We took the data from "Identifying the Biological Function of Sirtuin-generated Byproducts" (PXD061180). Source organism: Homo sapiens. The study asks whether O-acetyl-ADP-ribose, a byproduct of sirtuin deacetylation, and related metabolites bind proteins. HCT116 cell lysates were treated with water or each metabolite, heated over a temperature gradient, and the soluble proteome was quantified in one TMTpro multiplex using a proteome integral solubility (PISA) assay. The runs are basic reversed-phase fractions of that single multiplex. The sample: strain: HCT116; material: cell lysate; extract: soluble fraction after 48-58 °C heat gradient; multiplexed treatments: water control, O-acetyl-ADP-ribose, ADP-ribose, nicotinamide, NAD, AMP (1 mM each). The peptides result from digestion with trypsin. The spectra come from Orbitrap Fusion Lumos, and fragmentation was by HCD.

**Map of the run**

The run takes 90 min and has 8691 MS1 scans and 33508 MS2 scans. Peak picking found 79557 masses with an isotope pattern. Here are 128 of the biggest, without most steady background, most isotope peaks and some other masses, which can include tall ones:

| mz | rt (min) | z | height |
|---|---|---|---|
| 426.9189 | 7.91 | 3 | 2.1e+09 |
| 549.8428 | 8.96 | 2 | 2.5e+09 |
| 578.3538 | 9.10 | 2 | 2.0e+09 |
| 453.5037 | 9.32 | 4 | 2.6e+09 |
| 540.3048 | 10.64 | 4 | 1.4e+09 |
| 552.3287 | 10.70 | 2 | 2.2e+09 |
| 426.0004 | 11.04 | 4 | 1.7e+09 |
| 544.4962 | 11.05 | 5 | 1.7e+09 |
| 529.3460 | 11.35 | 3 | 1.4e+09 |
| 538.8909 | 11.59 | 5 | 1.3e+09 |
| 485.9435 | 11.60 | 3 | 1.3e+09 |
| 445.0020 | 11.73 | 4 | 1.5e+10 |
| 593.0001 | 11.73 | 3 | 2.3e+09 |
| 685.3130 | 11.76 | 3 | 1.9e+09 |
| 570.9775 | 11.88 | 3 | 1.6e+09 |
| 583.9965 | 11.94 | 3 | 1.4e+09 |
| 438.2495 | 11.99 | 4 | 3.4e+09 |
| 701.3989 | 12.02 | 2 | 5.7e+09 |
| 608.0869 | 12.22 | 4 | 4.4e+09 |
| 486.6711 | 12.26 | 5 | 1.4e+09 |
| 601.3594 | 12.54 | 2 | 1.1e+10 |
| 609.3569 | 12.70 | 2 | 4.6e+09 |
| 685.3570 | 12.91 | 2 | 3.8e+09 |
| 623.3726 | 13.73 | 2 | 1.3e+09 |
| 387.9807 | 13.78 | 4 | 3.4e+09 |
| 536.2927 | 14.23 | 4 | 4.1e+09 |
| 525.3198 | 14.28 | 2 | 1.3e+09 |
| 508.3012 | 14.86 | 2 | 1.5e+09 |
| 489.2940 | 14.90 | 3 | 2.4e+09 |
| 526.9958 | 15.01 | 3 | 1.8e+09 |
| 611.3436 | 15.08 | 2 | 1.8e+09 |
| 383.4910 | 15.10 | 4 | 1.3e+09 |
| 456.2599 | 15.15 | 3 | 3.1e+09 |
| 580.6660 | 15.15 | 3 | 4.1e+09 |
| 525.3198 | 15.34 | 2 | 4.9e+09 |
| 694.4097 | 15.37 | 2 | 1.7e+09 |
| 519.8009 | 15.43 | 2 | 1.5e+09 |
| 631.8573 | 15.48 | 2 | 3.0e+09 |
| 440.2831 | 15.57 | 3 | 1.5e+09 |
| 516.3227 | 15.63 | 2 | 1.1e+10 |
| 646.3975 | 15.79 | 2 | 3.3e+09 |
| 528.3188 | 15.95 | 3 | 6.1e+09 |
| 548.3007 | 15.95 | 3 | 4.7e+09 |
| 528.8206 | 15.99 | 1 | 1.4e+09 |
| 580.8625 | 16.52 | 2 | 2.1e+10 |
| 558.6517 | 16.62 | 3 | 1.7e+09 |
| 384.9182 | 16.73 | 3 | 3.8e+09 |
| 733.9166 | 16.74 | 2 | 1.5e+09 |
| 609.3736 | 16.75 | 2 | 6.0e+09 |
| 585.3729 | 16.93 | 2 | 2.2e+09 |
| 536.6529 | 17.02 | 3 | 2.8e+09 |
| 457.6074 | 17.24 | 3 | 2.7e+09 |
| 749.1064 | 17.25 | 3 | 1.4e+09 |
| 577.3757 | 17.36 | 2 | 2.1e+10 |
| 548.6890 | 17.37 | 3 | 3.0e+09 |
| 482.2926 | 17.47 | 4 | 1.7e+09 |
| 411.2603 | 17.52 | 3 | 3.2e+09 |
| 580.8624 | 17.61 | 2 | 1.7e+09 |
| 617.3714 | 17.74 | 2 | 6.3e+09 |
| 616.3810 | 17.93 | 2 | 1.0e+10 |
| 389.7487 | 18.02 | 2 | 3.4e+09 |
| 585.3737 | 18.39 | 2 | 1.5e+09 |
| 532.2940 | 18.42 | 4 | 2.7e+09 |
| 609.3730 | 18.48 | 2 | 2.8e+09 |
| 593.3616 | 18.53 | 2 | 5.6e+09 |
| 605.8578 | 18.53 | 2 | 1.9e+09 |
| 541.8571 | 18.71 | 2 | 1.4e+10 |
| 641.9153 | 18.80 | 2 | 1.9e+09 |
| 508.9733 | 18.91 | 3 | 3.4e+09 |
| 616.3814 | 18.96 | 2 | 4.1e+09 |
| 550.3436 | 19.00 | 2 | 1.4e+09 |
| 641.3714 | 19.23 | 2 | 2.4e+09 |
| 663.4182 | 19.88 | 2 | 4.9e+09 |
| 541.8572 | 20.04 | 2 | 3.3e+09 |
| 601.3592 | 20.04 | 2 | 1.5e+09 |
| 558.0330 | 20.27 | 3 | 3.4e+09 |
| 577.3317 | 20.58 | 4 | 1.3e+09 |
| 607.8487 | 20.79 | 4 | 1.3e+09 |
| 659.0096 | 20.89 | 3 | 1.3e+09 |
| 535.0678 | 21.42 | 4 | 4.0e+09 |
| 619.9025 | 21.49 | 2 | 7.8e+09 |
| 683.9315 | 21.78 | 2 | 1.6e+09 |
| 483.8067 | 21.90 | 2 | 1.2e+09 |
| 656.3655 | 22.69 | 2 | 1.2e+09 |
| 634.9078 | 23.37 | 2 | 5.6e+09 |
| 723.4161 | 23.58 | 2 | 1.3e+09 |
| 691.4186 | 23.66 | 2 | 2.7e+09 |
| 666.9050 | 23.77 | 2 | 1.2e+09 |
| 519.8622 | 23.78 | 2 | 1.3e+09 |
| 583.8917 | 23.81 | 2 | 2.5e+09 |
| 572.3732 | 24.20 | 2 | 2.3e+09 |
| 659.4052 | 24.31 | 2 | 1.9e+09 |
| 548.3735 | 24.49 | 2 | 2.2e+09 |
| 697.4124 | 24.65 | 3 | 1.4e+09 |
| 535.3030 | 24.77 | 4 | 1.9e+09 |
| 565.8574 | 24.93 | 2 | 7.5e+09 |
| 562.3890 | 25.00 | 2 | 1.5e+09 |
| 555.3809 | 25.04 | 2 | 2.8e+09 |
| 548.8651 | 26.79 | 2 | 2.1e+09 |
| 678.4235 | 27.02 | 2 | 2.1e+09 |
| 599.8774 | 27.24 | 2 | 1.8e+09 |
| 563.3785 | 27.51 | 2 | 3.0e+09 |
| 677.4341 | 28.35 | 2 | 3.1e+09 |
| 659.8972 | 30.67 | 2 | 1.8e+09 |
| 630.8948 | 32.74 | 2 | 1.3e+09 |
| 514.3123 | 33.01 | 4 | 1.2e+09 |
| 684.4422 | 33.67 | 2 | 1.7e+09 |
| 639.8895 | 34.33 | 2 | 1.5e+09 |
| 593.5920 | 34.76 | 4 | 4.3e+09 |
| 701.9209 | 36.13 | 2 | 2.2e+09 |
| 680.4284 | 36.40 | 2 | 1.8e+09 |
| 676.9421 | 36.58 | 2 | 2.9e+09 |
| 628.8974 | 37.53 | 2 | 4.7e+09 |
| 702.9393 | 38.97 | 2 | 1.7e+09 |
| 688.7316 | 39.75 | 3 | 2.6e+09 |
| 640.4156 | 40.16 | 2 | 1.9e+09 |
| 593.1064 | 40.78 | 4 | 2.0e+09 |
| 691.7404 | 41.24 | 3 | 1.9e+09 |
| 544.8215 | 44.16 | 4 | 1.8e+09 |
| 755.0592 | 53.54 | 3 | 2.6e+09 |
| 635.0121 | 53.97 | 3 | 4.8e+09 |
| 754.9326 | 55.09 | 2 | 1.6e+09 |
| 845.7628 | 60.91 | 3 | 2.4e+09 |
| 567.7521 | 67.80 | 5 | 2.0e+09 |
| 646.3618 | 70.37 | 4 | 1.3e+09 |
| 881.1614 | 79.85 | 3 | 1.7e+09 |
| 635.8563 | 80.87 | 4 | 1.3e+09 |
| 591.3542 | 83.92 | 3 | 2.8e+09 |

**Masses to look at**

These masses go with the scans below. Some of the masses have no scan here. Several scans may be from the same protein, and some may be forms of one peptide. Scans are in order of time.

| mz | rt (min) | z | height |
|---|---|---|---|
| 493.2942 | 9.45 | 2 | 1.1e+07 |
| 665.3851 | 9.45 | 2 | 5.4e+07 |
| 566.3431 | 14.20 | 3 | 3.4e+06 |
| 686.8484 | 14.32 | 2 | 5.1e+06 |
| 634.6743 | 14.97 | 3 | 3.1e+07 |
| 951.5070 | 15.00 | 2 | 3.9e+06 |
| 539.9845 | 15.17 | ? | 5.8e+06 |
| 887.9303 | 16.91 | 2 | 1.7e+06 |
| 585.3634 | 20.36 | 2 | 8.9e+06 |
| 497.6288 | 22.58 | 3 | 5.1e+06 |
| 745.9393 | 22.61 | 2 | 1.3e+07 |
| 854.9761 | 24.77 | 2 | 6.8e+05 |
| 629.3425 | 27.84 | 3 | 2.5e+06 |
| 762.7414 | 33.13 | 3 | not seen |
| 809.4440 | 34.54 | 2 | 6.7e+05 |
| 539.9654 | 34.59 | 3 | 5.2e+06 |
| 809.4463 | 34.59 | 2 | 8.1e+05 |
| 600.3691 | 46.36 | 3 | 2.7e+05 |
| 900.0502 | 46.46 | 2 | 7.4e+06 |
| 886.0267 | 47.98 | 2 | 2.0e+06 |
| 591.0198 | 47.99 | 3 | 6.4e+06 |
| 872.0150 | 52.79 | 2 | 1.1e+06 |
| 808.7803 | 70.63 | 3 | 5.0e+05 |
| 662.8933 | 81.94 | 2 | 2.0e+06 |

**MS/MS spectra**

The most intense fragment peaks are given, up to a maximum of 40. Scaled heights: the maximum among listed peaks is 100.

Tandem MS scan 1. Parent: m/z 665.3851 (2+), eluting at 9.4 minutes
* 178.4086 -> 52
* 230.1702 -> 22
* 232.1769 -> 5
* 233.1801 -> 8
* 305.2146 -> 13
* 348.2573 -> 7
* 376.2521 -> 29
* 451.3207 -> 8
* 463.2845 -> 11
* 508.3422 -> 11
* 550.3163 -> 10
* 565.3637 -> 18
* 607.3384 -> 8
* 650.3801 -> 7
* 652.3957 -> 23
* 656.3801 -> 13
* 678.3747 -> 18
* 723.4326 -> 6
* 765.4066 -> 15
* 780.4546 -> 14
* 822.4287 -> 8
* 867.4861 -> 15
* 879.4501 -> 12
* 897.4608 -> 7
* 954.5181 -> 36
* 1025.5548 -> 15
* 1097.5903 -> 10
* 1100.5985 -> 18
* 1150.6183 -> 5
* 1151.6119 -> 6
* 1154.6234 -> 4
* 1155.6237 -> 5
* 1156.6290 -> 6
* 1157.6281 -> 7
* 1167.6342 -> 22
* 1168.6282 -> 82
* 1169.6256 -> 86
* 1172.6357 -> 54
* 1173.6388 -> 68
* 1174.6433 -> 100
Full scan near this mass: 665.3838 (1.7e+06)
Leading candidate: (tmtpro)-ASSGASGGK(tmtpro)
Reliability: near certain, 99%
From: Apoptosis-inducing factor 1, mitochondrial (AIFM1, O95831)
Peak assignments:
  305.2146 intact tag
  348.2573 a1
  376.2521 b1
  451.3207 y1
  463.2845 b2
  508.3422 y2
  550.3163 b3
  565.3637 y3
  607.3384 b4
  650.3801 a5
  652.3957 y4
  656.3801 parent-H2O(2+)
  678.3747 b5
  723.4326 y5
  765.4066 b6
  780.4546 y6
  822.4287 b7
  867.4861 y7
  879.4501 b8
  954.5181 y8

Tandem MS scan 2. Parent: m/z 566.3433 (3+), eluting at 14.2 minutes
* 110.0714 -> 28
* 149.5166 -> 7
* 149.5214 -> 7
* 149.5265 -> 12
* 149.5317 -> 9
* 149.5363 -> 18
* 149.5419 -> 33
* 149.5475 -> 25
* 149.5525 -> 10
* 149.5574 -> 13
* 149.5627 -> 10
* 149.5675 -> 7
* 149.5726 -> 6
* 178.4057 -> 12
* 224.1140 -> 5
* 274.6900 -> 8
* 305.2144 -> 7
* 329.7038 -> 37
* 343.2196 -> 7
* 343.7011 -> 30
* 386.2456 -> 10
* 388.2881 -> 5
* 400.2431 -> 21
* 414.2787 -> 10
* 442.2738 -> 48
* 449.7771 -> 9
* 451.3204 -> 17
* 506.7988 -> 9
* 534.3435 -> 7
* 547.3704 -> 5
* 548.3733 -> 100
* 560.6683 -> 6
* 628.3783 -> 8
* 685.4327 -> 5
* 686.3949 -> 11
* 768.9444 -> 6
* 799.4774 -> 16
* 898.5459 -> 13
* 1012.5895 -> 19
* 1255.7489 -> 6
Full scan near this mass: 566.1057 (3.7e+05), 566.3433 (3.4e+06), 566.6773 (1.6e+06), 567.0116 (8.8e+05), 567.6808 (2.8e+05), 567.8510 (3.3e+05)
Leading candidate: (tmtpro)-HPFIVNHPK(tmtpro)
Reliability: near certain, 99%
From: Double-stranded RNA-specific adenosine deaminase (ADAR, P55265)
Peak assignments:
  110.0714 imm(H)
  274.6900 y2(2+)
  305.2144 intact tag
  343.2196 y3(2+)
  343.7011 b3(2+)
  400.2431 b4(2+)
  414.2787 a1
  442.2738 b1
  449.7771 b5(2+)
  451.3204 y1
  506.7988 b6(2+)
  548.3733 y2
  560.6683 parent-NH3(3+)
  628.3783 y8(2+)
  685.4327 y3
  686.3949 b3
  799.4774 b4
  898.5459 b5
  1012.5895 b6
  1255.7489 y8

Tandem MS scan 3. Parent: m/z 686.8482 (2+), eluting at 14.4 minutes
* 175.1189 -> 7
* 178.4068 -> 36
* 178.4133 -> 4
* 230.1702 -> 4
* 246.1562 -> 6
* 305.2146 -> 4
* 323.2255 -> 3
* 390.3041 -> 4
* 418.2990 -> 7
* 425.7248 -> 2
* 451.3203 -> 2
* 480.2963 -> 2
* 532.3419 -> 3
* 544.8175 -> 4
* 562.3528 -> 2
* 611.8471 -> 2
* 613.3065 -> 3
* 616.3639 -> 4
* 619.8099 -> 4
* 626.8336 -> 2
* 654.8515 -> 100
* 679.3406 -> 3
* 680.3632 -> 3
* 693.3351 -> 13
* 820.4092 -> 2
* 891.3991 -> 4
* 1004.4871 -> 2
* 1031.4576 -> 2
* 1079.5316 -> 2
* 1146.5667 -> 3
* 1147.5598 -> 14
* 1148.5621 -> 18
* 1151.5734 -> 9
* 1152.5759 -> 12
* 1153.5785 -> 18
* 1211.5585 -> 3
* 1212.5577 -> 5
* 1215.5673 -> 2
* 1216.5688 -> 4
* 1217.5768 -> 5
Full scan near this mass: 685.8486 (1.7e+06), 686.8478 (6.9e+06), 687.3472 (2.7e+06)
Leading candidate: (tmtpro)-LM(ox)DVC(cam)ATSR
Reliability: very likely, 90%
From: Cyclin-dependent kinase 4 (CDK4, P11802)
Peak assignments:
  175.1189 y1
  305.2146 intact tag
  390.3041 a1
  418.2990 b1
  616.3639 b3-CH4SO
  654.8515 parent-CH4SO(2+)
  680.3632 b3
  693.3351 y6
  891.3991 y8-CH4SO

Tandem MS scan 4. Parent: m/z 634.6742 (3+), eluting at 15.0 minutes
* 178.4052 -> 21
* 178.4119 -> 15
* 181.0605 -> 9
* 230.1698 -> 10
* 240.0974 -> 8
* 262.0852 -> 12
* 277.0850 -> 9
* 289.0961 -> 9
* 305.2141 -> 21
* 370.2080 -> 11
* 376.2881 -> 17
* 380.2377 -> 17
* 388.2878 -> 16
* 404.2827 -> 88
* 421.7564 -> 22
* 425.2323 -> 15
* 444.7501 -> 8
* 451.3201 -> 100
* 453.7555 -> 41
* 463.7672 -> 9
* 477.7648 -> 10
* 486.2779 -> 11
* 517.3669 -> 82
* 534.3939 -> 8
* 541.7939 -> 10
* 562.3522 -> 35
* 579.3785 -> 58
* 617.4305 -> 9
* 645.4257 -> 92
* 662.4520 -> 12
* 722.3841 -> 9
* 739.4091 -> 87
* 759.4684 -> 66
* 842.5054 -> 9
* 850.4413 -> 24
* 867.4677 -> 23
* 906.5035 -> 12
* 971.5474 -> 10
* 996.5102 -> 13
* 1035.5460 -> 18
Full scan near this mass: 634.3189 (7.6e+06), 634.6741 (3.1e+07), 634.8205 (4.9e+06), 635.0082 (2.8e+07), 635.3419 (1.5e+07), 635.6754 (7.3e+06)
Leading candidate: (tmtpro)-VLQNM(ox)EQC(cam)QK(tmtpro)
Reliability: near certain, 99%
From: Protein SAAL1 (SAAL1, Q96ER3)
Peak assignments:
  262.0852 internal NM(ox)
  277.0850 internal M(ox)E
  289.0961 internal QC(cam)
  305.2141 intact tag
  370.2080 y3(2+)
  376.2881 a1
  404.2827 b1
  451.3201 y1
  517.3669 b2
  562.3522 y2-NH3
  579.3785 y2
  617.4305 a3
  645.4257 b3
  722.3841 y3-NH3
  739.4091 y3
  759.4684 b4
  842.5054 b5-CH4SO
  850.4413 y4-NH3
  867.4677 y4
  906.5035 b5
  971.5474 b6-CH4SO
  996.5102 y5
  1035.5460 b6

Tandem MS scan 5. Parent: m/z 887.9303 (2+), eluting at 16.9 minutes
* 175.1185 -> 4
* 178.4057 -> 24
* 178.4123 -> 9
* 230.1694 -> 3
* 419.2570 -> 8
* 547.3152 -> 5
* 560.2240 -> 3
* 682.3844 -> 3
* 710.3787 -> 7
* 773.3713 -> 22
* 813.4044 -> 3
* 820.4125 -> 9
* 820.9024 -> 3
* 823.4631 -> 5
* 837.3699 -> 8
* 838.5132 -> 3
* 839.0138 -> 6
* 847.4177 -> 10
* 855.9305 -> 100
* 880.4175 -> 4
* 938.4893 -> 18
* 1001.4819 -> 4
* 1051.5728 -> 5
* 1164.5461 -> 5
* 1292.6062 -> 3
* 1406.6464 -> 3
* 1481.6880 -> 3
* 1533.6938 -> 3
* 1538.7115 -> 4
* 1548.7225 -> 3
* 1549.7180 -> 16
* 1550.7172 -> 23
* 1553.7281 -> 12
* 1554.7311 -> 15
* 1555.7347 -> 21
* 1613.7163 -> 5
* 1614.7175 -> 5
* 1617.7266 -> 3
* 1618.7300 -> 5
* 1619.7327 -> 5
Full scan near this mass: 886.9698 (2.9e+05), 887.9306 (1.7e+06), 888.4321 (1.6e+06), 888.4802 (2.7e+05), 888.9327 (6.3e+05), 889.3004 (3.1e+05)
Leading candidate: (tmtpro)-NQYIDLM(ox)NQC(cam)R
Reliability: near certain, 99%
From: Protein FAM91A1 (FAM91A1, Q658Y4)
Peak assignments:
  175.1185 y1
  419.2570 b1
  547.3152 b2
  560.2240 y4-NH3
  682.3844 a3
  710.3787 b3
  773.3713 y6-CH4SO
  823.4631 b4
  837.3699 y6
  855.9305 parent-CH4SO(2+)
  938.4893 b5
  1001.4819 y8-CH4SO
  1051.5728 b6
  1164.5461 y9-CH4SO
  1292.6062 y10-CH4SO

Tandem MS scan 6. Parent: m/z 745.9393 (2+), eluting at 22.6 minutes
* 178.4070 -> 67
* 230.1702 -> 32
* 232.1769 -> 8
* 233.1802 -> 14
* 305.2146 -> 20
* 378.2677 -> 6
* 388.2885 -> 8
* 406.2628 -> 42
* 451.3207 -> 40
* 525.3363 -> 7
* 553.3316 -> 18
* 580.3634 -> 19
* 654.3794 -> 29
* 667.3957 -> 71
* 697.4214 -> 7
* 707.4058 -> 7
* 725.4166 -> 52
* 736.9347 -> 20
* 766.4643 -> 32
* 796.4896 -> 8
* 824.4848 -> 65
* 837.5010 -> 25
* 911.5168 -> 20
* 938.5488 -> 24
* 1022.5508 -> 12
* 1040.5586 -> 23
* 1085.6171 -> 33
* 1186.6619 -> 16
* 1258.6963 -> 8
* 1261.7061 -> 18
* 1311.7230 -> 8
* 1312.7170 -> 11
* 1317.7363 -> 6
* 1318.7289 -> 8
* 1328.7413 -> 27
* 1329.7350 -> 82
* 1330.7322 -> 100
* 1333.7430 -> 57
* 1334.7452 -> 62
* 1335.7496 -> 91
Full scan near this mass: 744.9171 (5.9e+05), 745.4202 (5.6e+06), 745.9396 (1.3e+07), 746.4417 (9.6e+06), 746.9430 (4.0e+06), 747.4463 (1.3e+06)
Leading candidate: (tmtpro)-TFTAVSEK(tmtpro)
Reliability: near certain, 99%
From: Bleomycin hydrolase (BLMH, Q13867)
Peak assignments:
  305.2146 intact tag
  378.2677 a1
  406.2628 b1
  451.3207 y1
  525.3363 a2
  553.3316 b2
  580.3634 y2
  654.3794 b3
  667.3957 y3
  697.4214 a4
  707.4058 b4-H2O
  725.4166 b4
  736.9347 parent-H2O(2+)
  766.4643 y4
  796.4896 a5
  824.4848 b5
  837.5010 y5
  911.5168 b6
  938.5488 y6
  1022.5508 b7-H2O
  1040.5586 b7
  1085.6171 y7

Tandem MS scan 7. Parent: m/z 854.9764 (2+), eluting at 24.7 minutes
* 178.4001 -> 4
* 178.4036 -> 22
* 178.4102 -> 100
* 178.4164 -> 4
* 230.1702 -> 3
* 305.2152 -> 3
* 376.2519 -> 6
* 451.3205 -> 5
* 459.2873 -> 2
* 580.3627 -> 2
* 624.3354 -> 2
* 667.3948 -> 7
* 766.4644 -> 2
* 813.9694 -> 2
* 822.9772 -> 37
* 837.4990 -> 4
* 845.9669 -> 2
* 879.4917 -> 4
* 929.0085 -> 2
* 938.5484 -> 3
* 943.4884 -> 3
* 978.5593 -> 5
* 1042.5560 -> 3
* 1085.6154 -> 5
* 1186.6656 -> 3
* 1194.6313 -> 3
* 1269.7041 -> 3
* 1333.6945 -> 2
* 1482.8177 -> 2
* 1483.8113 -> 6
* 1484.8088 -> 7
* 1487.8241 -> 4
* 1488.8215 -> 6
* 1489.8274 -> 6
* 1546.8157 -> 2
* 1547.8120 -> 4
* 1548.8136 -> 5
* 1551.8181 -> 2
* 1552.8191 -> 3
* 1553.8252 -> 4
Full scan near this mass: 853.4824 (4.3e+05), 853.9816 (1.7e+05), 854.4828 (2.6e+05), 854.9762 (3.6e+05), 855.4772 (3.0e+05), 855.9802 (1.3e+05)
Relative to scan 6, the neutral mass is about 218.07 Da heavier. The peaks in common include scan 6's y1, y2, y3, y4, y5, y6 and y7. Shifted by that mass: that scan's b1 to 624.3354 (b3 here), b4 to 943.4884 (b6 here), b5 to 1042.5560 (b7 here).
Leading candidate: (tmtpro)-AM(ox)TFTAVSEK(tmtpro)
Reliability: near certain, 99%
From: Bleomycin hydrolase (BLMH, Q13867)
Peak assignments:
  305.2152 intact tag
  376.2519 b1
  451.3205 y1
  459.2873 b2-CH4SO
  580.3627 y2
  624.3354 b3
  667.3948 y3
  766.4644 y4
  822.9772 parent-CH4SO(2+)
  837.4990 y5
  845.9669 parent-H2O(2+)
  879.4917 b6-CH4SO
  938.5484 y6
  943.4884 b6
  978.5593 b7-CH4SO
  1042.5560 b7
  1085.6154 y7
  1186.6656 y8
  1194.6313 b9-CH4SO
  1269.7041 y9-CH4SO
  1333.6945 y9

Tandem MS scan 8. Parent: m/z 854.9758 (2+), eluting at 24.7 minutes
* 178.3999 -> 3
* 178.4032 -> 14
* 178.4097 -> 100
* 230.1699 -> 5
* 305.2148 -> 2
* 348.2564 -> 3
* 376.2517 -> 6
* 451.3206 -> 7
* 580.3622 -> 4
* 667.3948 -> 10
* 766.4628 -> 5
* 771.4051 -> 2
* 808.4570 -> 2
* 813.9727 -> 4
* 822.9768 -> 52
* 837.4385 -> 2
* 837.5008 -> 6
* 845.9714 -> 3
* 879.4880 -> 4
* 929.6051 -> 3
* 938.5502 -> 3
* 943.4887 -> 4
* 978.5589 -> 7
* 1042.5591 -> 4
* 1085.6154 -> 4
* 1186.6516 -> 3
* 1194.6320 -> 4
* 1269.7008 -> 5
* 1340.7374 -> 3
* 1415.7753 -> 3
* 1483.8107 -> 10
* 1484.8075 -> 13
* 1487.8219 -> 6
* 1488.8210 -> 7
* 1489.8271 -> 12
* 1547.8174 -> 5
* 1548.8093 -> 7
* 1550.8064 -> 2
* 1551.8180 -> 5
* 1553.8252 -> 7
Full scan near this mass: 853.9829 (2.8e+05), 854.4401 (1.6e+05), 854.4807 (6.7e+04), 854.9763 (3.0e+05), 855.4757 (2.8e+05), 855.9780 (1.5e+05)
The same precursor as scan 7 and at about the same time. Shared peaks include that scan's b7, y1, y2, y3, y4, y5, y6 and y7.
Leading candidate: (tmtpro)-AM(ox)TFTAVSEK(tmtpro)
Reliability: near certain, 99%
From: Bleomycin hydrolase (BLMH, Q13867)
Peak assignments:
  305.2148 intact tag
  348.2564 a1
  376.2517 b1
  451.3206 y1
  580.3622 y2
  667.3948 y3
  766.4628 y4
  771.4051 b4
  808.4570 b5-CH4SO
  822.9768 parent-CH4SO(2+)
  837.5008 y5
  845.9714 parent-H2O(2+)
  879.4880 b6-CH4SO
  938.5502 y6
  943.4887 b6
  978.5589 b7-CH4SO
  1042.5591 b7
  1085.6154 y7
  1194.6320 b9-CH4SO
  1269.7008 y9-CH4SO

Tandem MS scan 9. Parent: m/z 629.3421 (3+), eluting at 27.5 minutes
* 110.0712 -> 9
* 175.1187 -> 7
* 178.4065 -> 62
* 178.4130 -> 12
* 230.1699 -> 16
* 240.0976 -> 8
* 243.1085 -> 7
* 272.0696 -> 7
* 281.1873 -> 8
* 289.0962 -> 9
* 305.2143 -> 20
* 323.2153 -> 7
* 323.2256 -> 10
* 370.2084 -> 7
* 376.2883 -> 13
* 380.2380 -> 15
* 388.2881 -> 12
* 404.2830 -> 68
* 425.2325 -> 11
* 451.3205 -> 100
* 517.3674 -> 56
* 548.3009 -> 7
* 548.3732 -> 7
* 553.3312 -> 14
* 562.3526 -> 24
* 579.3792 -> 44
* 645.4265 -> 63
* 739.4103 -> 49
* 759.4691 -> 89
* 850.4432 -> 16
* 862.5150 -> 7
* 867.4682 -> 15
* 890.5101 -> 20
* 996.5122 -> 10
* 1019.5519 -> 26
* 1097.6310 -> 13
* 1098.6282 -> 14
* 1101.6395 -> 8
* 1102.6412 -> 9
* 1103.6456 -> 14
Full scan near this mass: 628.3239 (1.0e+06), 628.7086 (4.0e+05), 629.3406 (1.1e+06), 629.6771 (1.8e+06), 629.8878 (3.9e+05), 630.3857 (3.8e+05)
Against scan 4, this peptide measures about 16.00 Da lighter. The peaks in common include scan 4's b3, b4, y1, y2, y3, y3(2+), y4 and y5. Shifted by that mass: that scan's b5 to 890.5101, b6 to 1019.5519.
Leading candidate: (tmtpro)-VLQNMEQC(cam)QK(tmtpro)
Reliability: near certain, 99%
From: Protein SAAL1 (SAAL1, Q96ER3)
Peak assignments:
  243.1085 internal QN
  289.0962 internal QC(cam)
  305.2143 intact tag
  370.2084 y3(2+)
  376.2883 a1
  404.2830 b1
  451.3205 y1
  517.3674 b2
  562.3526 y2-NH3
  579.3792 y2
  645.4265 b3
  739.4103 y3
  759.4691 b4
  850.4432 y4-NH3
  862.5150 a5
  867.4682 y4
  890.5101 b5
  996.5122 y5
  1019.5519 b6

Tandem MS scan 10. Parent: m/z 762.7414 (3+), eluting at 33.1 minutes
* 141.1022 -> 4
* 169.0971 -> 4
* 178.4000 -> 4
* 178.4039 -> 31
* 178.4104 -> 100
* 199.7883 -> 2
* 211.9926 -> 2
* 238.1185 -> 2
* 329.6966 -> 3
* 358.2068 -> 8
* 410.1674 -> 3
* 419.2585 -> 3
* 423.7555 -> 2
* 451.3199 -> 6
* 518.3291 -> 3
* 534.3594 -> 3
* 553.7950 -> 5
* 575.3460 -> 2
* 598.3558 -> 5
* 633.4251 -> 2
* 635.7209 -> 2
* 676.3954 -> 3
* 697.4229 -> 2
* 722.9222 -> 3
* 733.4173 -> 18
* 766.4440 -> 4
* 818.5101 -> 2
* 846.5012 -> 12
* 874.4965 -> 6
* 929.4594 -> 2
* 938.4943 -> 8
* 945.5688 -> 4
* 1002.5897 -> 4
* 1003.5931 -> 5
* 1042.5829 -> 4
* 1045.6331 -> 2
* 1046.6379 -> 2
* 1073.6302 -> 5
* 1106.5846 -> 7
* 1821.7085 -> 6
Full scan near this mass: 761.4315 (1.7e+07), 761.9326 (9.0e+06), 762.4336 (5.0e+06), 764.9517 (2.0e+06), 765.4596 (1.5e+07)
Leading candidate: none found

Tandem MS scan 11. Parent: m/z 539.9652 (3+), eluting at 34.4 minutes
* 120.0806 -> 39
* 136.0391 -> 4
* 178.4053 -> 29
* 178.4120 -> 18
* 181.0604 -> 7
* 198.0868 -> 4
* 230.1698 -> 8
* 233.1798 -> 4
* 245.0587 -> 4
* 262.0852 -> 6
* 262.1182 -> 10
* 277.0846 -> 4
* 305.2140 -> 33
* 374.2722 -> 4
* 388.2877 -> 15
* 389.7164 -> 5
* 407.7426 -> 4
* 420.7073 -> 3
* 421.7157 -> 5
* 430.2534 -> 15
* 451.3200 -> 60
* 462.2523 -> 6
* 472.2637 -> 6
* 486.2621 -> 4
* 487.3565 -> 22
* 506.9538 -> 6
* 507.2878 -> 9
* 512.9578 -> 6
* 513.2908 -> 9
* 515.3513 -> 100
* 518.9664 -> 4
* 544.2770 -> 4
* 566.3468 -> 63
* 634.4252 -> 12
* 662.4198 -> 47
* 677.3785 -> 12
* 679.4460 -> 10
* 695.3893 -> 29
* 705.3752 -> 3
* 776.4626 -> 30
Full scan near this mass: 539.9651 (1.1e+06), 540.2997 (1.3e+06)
Leading candidate: (tmtpro)-PLFNM(ox)EDK(tmtpro)
Reliability: near certain, 99%
From: Bleomycin hydrolase (BLMH, Q13867)
Peak assignments:
  120.0806 imm(F)
  262.0852 internal NM(ox)
  262.1182 internal FN
  277.0846 internal M(ox)E
  305.2140 intact tag
  374.2722 a1
  389.7164 y4-CH4SO(2+)
  421.7157 y4(2+)
  451.3200 y1
  487.3565 a2
  515.3513 b2
  566.3468 y2
  634.4252 a3
  662.4198 b3
  677.3785 y3-H2O
  695.3893 y3
  776.4626 b4

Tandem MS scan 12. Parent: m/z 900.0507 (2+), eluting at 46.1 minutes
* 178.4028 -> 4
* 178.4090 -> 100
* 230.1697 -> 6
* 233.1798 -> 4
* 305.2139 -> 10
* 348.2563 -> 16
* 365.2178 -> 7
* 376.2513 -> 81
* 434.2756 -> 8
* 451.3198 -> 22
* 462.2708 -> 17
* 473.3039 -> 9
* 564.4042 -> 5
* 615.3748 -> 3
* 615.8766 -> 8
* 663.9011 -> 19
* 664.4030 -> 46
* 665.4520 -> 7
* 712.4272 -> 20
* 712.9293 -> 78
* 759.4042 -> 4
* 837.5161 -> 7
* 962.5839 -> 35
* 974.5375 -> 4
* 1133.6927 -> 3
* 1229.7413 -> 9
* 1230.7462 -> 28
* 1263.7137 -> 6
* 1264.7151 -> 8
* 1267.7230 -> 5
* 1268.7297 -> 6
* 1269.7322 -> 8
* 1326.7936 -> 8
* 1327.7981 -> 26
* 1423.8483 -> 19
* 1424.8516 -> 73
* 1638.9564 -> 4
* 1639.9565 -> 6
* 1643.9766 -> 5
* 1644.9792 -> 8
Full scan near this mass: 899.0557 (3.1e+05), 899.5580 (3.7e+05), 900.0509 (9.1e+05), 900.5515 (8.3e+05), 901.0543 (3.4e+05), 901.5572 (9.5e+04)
Leading candidate: (tmtpro)-APPPGLPAETIK(tmtpro)
Reliability: near certain, 99%
From: Cyclin-dependent kinase 4 (CDK4, P11802)
Peak assignments:
  305.2139 intact tag
  348.2563 a1
  365.2178 internal PPGL
  376.2513 b1
  451.3198 y1
  462.2708 internal PPPGL
  473.3039 b2
  564.4042 y2
  615.3748 y9(2+)
  663.9011 y10(2+)
  665.4520 y3
  712.4272 y11(2+)
  837.5161 b6
  962.5839 y6
  1229.7413 y9
  1326.7936 y10
  1423.8483 y11

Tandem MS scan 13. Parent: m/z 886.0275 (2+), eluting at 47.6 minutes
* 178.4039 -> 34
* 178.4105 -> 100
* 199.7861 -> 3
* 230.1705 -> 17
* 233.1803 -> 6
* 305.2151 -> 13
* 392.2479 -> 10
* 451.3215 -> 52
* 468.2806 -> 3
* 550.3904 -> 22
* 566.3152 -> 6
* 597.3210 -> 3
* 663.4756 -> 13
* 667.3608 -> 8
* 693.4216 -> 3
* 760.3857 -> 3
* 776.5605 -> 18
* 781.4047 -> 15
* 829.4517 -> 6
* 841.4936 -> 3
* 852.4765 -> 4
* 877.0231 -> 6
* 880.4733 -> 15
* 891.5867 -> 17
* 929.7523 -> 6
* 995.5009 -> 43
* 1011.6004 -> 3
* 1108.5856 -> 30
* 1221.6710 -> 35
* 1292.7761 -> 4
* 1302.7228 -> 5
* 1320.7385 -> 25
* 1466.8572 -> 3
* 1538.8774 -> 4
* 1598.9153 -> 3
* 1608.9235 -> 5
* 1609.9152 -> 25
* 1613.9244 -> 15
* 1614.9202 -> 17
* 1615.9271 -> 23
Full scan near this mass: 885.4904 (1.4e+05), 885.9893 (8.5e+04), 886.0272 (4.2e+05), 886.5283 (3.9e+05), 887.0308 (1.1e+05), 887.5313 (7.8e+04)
Leading candidate: (tmtpro)-SSSTNVDLLVK(tmtpro)
Reliability: near certain, 99%
From: Protein SAAL1 (SAAL1, Q96ER3)
Peak assignments:
  305.2151 intact tag
  392.2479 b1
  451.3215 y1
  550.3904 y2
  566.3152 b3
  663.4756 y3
  667.3608 b4
  776.5605 y4
  781.4047 b5
  852.4765 a6
  877.0231 parent-H2O(2+)
  880.4733 b6
  891.5867 y5
  995.5009 b7
  1108.5856 b8
  1221.6710 b9
  1292.7761 y9
  1302.7228 b10-H2O
  1320.7385 b10

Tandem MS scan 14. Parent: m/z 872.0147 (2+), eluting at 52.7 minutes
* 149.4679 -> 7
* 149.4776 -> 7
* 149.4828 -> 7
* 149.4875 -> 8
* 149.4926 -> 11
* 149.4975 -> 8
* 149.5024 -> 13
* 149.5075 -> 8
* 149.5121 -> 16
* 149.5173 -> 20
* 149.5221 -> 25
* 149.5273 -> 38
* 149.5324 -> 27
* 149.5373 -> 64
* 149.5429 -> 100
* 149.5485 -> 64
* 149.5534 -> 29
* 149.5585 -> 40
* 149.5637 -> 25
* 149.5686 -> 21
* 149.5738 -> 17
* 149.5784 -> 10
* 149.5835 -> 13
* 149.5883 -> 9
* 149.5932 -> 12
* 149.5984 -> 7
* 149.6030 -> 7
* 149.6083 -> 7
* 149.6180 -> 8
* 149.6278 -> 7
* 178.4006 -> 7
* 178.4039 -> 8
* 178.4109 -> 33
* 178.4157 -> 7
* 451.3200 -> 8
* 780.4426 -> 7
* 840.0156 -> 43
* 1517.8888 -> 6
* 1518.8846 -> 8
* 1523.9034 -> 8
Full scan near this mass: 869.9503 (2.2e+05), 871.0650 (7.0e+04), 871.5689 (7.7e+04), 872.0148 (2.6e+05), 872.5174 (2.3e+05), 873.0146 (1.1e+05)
Leading candidate: (tmtpro)-AM(ox)TILLEEAK(tmtpro)
Reliability: toss-up, 60%
From: Double-stranded RNA-specific adenosine deaminase (ADAR, P55265), if the peptide is right
Peak assignments:
  451.3200 y1
  780.4426 y4
  840.0156 parent-CH4SO(2+)

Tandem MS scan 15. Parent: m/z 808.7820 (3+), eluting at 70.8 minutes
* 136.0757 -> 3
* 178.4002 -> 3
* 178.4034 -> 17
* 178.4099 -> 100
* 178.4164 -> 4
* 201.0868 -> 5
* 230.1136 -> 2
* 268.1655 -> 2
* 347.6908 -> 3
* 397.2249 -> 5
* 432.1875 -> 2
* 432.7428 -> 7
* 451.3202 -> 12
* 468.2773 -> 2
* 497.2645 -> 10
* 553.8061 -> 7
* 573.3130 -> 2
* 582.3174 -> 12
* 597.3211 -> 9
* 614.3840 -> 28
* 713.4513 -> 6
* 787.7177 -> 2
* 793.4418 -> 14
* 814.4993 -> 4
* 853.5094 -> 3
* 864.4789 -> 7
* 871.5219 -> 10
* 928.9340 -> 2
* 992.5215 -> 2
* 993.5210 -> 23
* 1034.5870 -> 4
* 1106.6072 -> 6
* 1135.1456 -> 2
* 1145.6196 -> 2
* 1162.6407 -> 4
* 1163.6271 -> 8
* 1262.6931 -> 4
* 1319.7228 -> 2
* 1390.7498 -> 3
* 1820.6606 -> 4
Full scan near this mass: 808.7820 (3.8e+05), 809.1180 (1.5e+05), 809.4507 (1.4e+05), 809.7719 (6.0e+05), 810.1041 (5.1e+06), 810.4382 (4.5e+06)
Leading candidate: (tmtpro)-YEPVAEIGVGAYGTVYK(tmtpro)
Reliability: near certain, 99%
From: Cyclin-dependent kinase 4 (CDK4, P11802)
Peak assignments:
  136.0757 imm(Y)
  201.0868 internal AE
  268.1655 internal PVA
  451.3202 y1
  468.2773 b1
  573.3130 y8-NH3(2+)
  597.3211 b2
  614.3840 y2
  713.4513 y3
  793.4418 b4
  814.4993 y4
  853.5094 y5-H2O
  864.4789 b5
  871.5219 y5
  993.5210 b6
  1034.5870 y6
  1106.6072 b7
  1145.6196 b8-H2O
  1162.6407 y8
  1163.6271 b8
  1262.6931 b9
  1319.7228 b10
  1390.7498 b11

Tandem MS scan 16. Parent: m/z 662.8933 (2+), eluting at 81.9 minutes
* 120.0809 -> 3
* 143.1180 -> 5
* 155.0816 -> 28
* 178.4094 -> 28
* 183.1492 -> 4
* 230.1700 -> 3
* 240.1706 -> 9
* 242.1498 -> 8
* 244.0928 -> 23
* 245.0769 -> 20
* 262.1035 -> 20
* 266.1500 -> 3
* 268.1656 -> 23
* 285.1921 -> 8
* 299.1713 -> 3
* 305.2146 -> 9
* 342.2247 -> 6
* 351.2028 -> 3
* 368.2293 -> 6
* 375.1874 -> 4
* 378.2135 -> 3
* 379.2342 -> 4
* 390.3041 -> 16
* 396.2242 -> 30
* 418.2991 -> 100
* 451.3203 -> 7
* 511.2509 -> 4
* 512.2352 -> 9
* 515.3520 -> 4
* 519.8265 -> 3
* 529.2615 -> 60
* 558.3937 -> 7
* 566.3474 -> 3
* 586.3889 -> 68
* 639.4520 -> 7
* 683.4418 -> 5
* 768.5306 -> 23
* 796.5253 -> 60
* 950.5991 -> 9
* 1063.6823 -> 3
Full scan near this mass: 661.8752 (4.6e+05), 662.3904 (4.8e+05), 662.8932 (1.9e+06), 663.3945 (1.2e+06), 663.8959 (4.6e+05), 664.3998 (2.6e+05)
Leading candidate: (tmtpro)-LPAPLPGLQD
Reliability: near certain, 99%
From: Nuclear pore complex protein Nup93 (NUP93, Q8N1F7)
Peak assignments:
  155.0816 internal PG
  242.1498 internal LQ
  244.0928 y2-H2O
  245.0769 y2-NH3
  262.1035 y2
  266.1500 internal PAP
  268.1656 internal LPG
  299.1713 internal GLQ
  305.2146 intact tag
  375.1874 y3
  379.2342 internal PAPL
  390.3041 a1
  396.2242 internal PGLQ
  418.2991 b1
  511.2509 y5-H2O
  512.2352 y5-NH3
  515.3520 b2
  529.2615 y5
  558.3937 a3
  586.3889 b3
  683.4418 b4
  768.5306 a5
  796.5253 b5
  950.5991 b7
  1063.6823 b8

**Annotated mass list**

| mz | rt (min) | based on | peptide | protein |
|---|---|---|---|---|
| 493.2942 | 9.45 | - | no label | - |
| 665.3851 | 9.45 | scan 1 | (tmtpro)-ASSGASGGK(tmtpro) | AIFM1 |
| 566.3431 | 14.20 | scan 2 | (tmtpro)-HPFIVNHPK(tmtpro) | ADAR |
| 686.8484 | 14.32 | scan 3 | (tmtpro)-LM(ox)DVC(cam)ATSR | CDK4 |
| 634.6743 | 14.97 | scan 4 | (tmtpro)-VLQNM(ox)EQC(cam)QK(tmtpro) | SAAL1 |
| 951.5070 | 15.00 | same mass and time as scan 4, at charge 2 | (tmtpro)-VLQNM(ox)EQC(cam)QK(tmtpro) | SAAL1 |
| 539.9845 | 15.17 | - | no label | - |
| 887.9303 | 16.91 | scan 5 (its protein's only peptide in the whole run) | (tmtpro)-NQYIDLM(ox)NQC(cam)R | FAM91A1 (rests on one peptide) |
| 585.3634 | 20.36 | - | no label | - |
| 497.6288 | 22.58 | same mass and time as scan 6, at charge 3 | (tmtpro)-TFTAVSEK(tmtpro) | BLMH |
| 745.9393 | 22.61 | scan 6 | (tmtpro)-TFTAVSEK(tmtpro) | BLMH |
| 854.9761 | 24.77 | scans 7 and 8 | (tmtpro)-AM(ox)TFTAVSEK(tmtpro) | BLMH |
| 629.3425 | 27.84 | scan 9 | (tmtpro)-VLQNMEQC(cam)QK(tmtpro) | SAAL1 |
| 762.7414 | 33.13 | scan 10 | no label | - |
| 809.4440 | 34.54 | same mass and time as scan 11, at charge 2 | (tmtpro)-PLFNM(ox)EDK(tmtpro) | BLMH |
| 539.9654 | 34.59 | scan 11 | (tmtpro)-PLFNM(ox)EDK(tmtpro) | BLMH |
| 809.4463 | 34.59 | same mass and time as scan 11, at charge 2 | (tmtpro)-PLFNM(ox)EDK(tmtpro) | BLMH |
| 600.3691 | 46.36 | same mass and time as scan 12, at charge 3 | (tmtpro)-APPPGLPAETIK(tmtpro) | CDK4 |
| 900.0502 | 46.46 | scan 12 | (tmtpro)-APPPGLPAETIK(tmtpro) | CDK4 |
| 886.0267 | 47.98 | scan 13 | (tmtpro)-SSSTNVDLLVK(tmtpro) | SAAL1 |
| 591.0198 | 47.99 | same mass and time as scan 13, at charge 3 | (tmtpro)-SSSTNVDLLVK(tmtpro) | SAAL1 |
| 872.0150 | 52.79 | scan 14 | (tmtpro)-AM(ox)TILLEEAK(tmtpro) (uncertain) | ADAR, if the peptide is right |
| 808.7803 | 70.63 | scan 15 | (tmtpro)-YEPVAEIGVGAYGTVYK(tmtpro) | CDK4 |
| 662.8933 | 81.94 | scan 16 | (tmtpro)-LPAPLPGLQD | NUP93 |

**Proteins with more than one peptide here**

- Scans 3, 12 and 15: 3 peptides of Cyclin-dependent kinase 4 (CDK4, P11802). These scans cover residues 6-22, 74-82 and 107-118 of its 303 residues.
- Scans 4, 9 and 13: 2 peptides of Protein SAAL1 (SAAL1, Q96ER3). These scans cover residues 192-202 and 359-368 of its 474 residues.
- Scans 6, 7, 8 and 11: 3 peptides of Bleomycin hydrolase (BLMH, Q13867). These scans cover residues 260-267 and 373-382 of its 455 residues.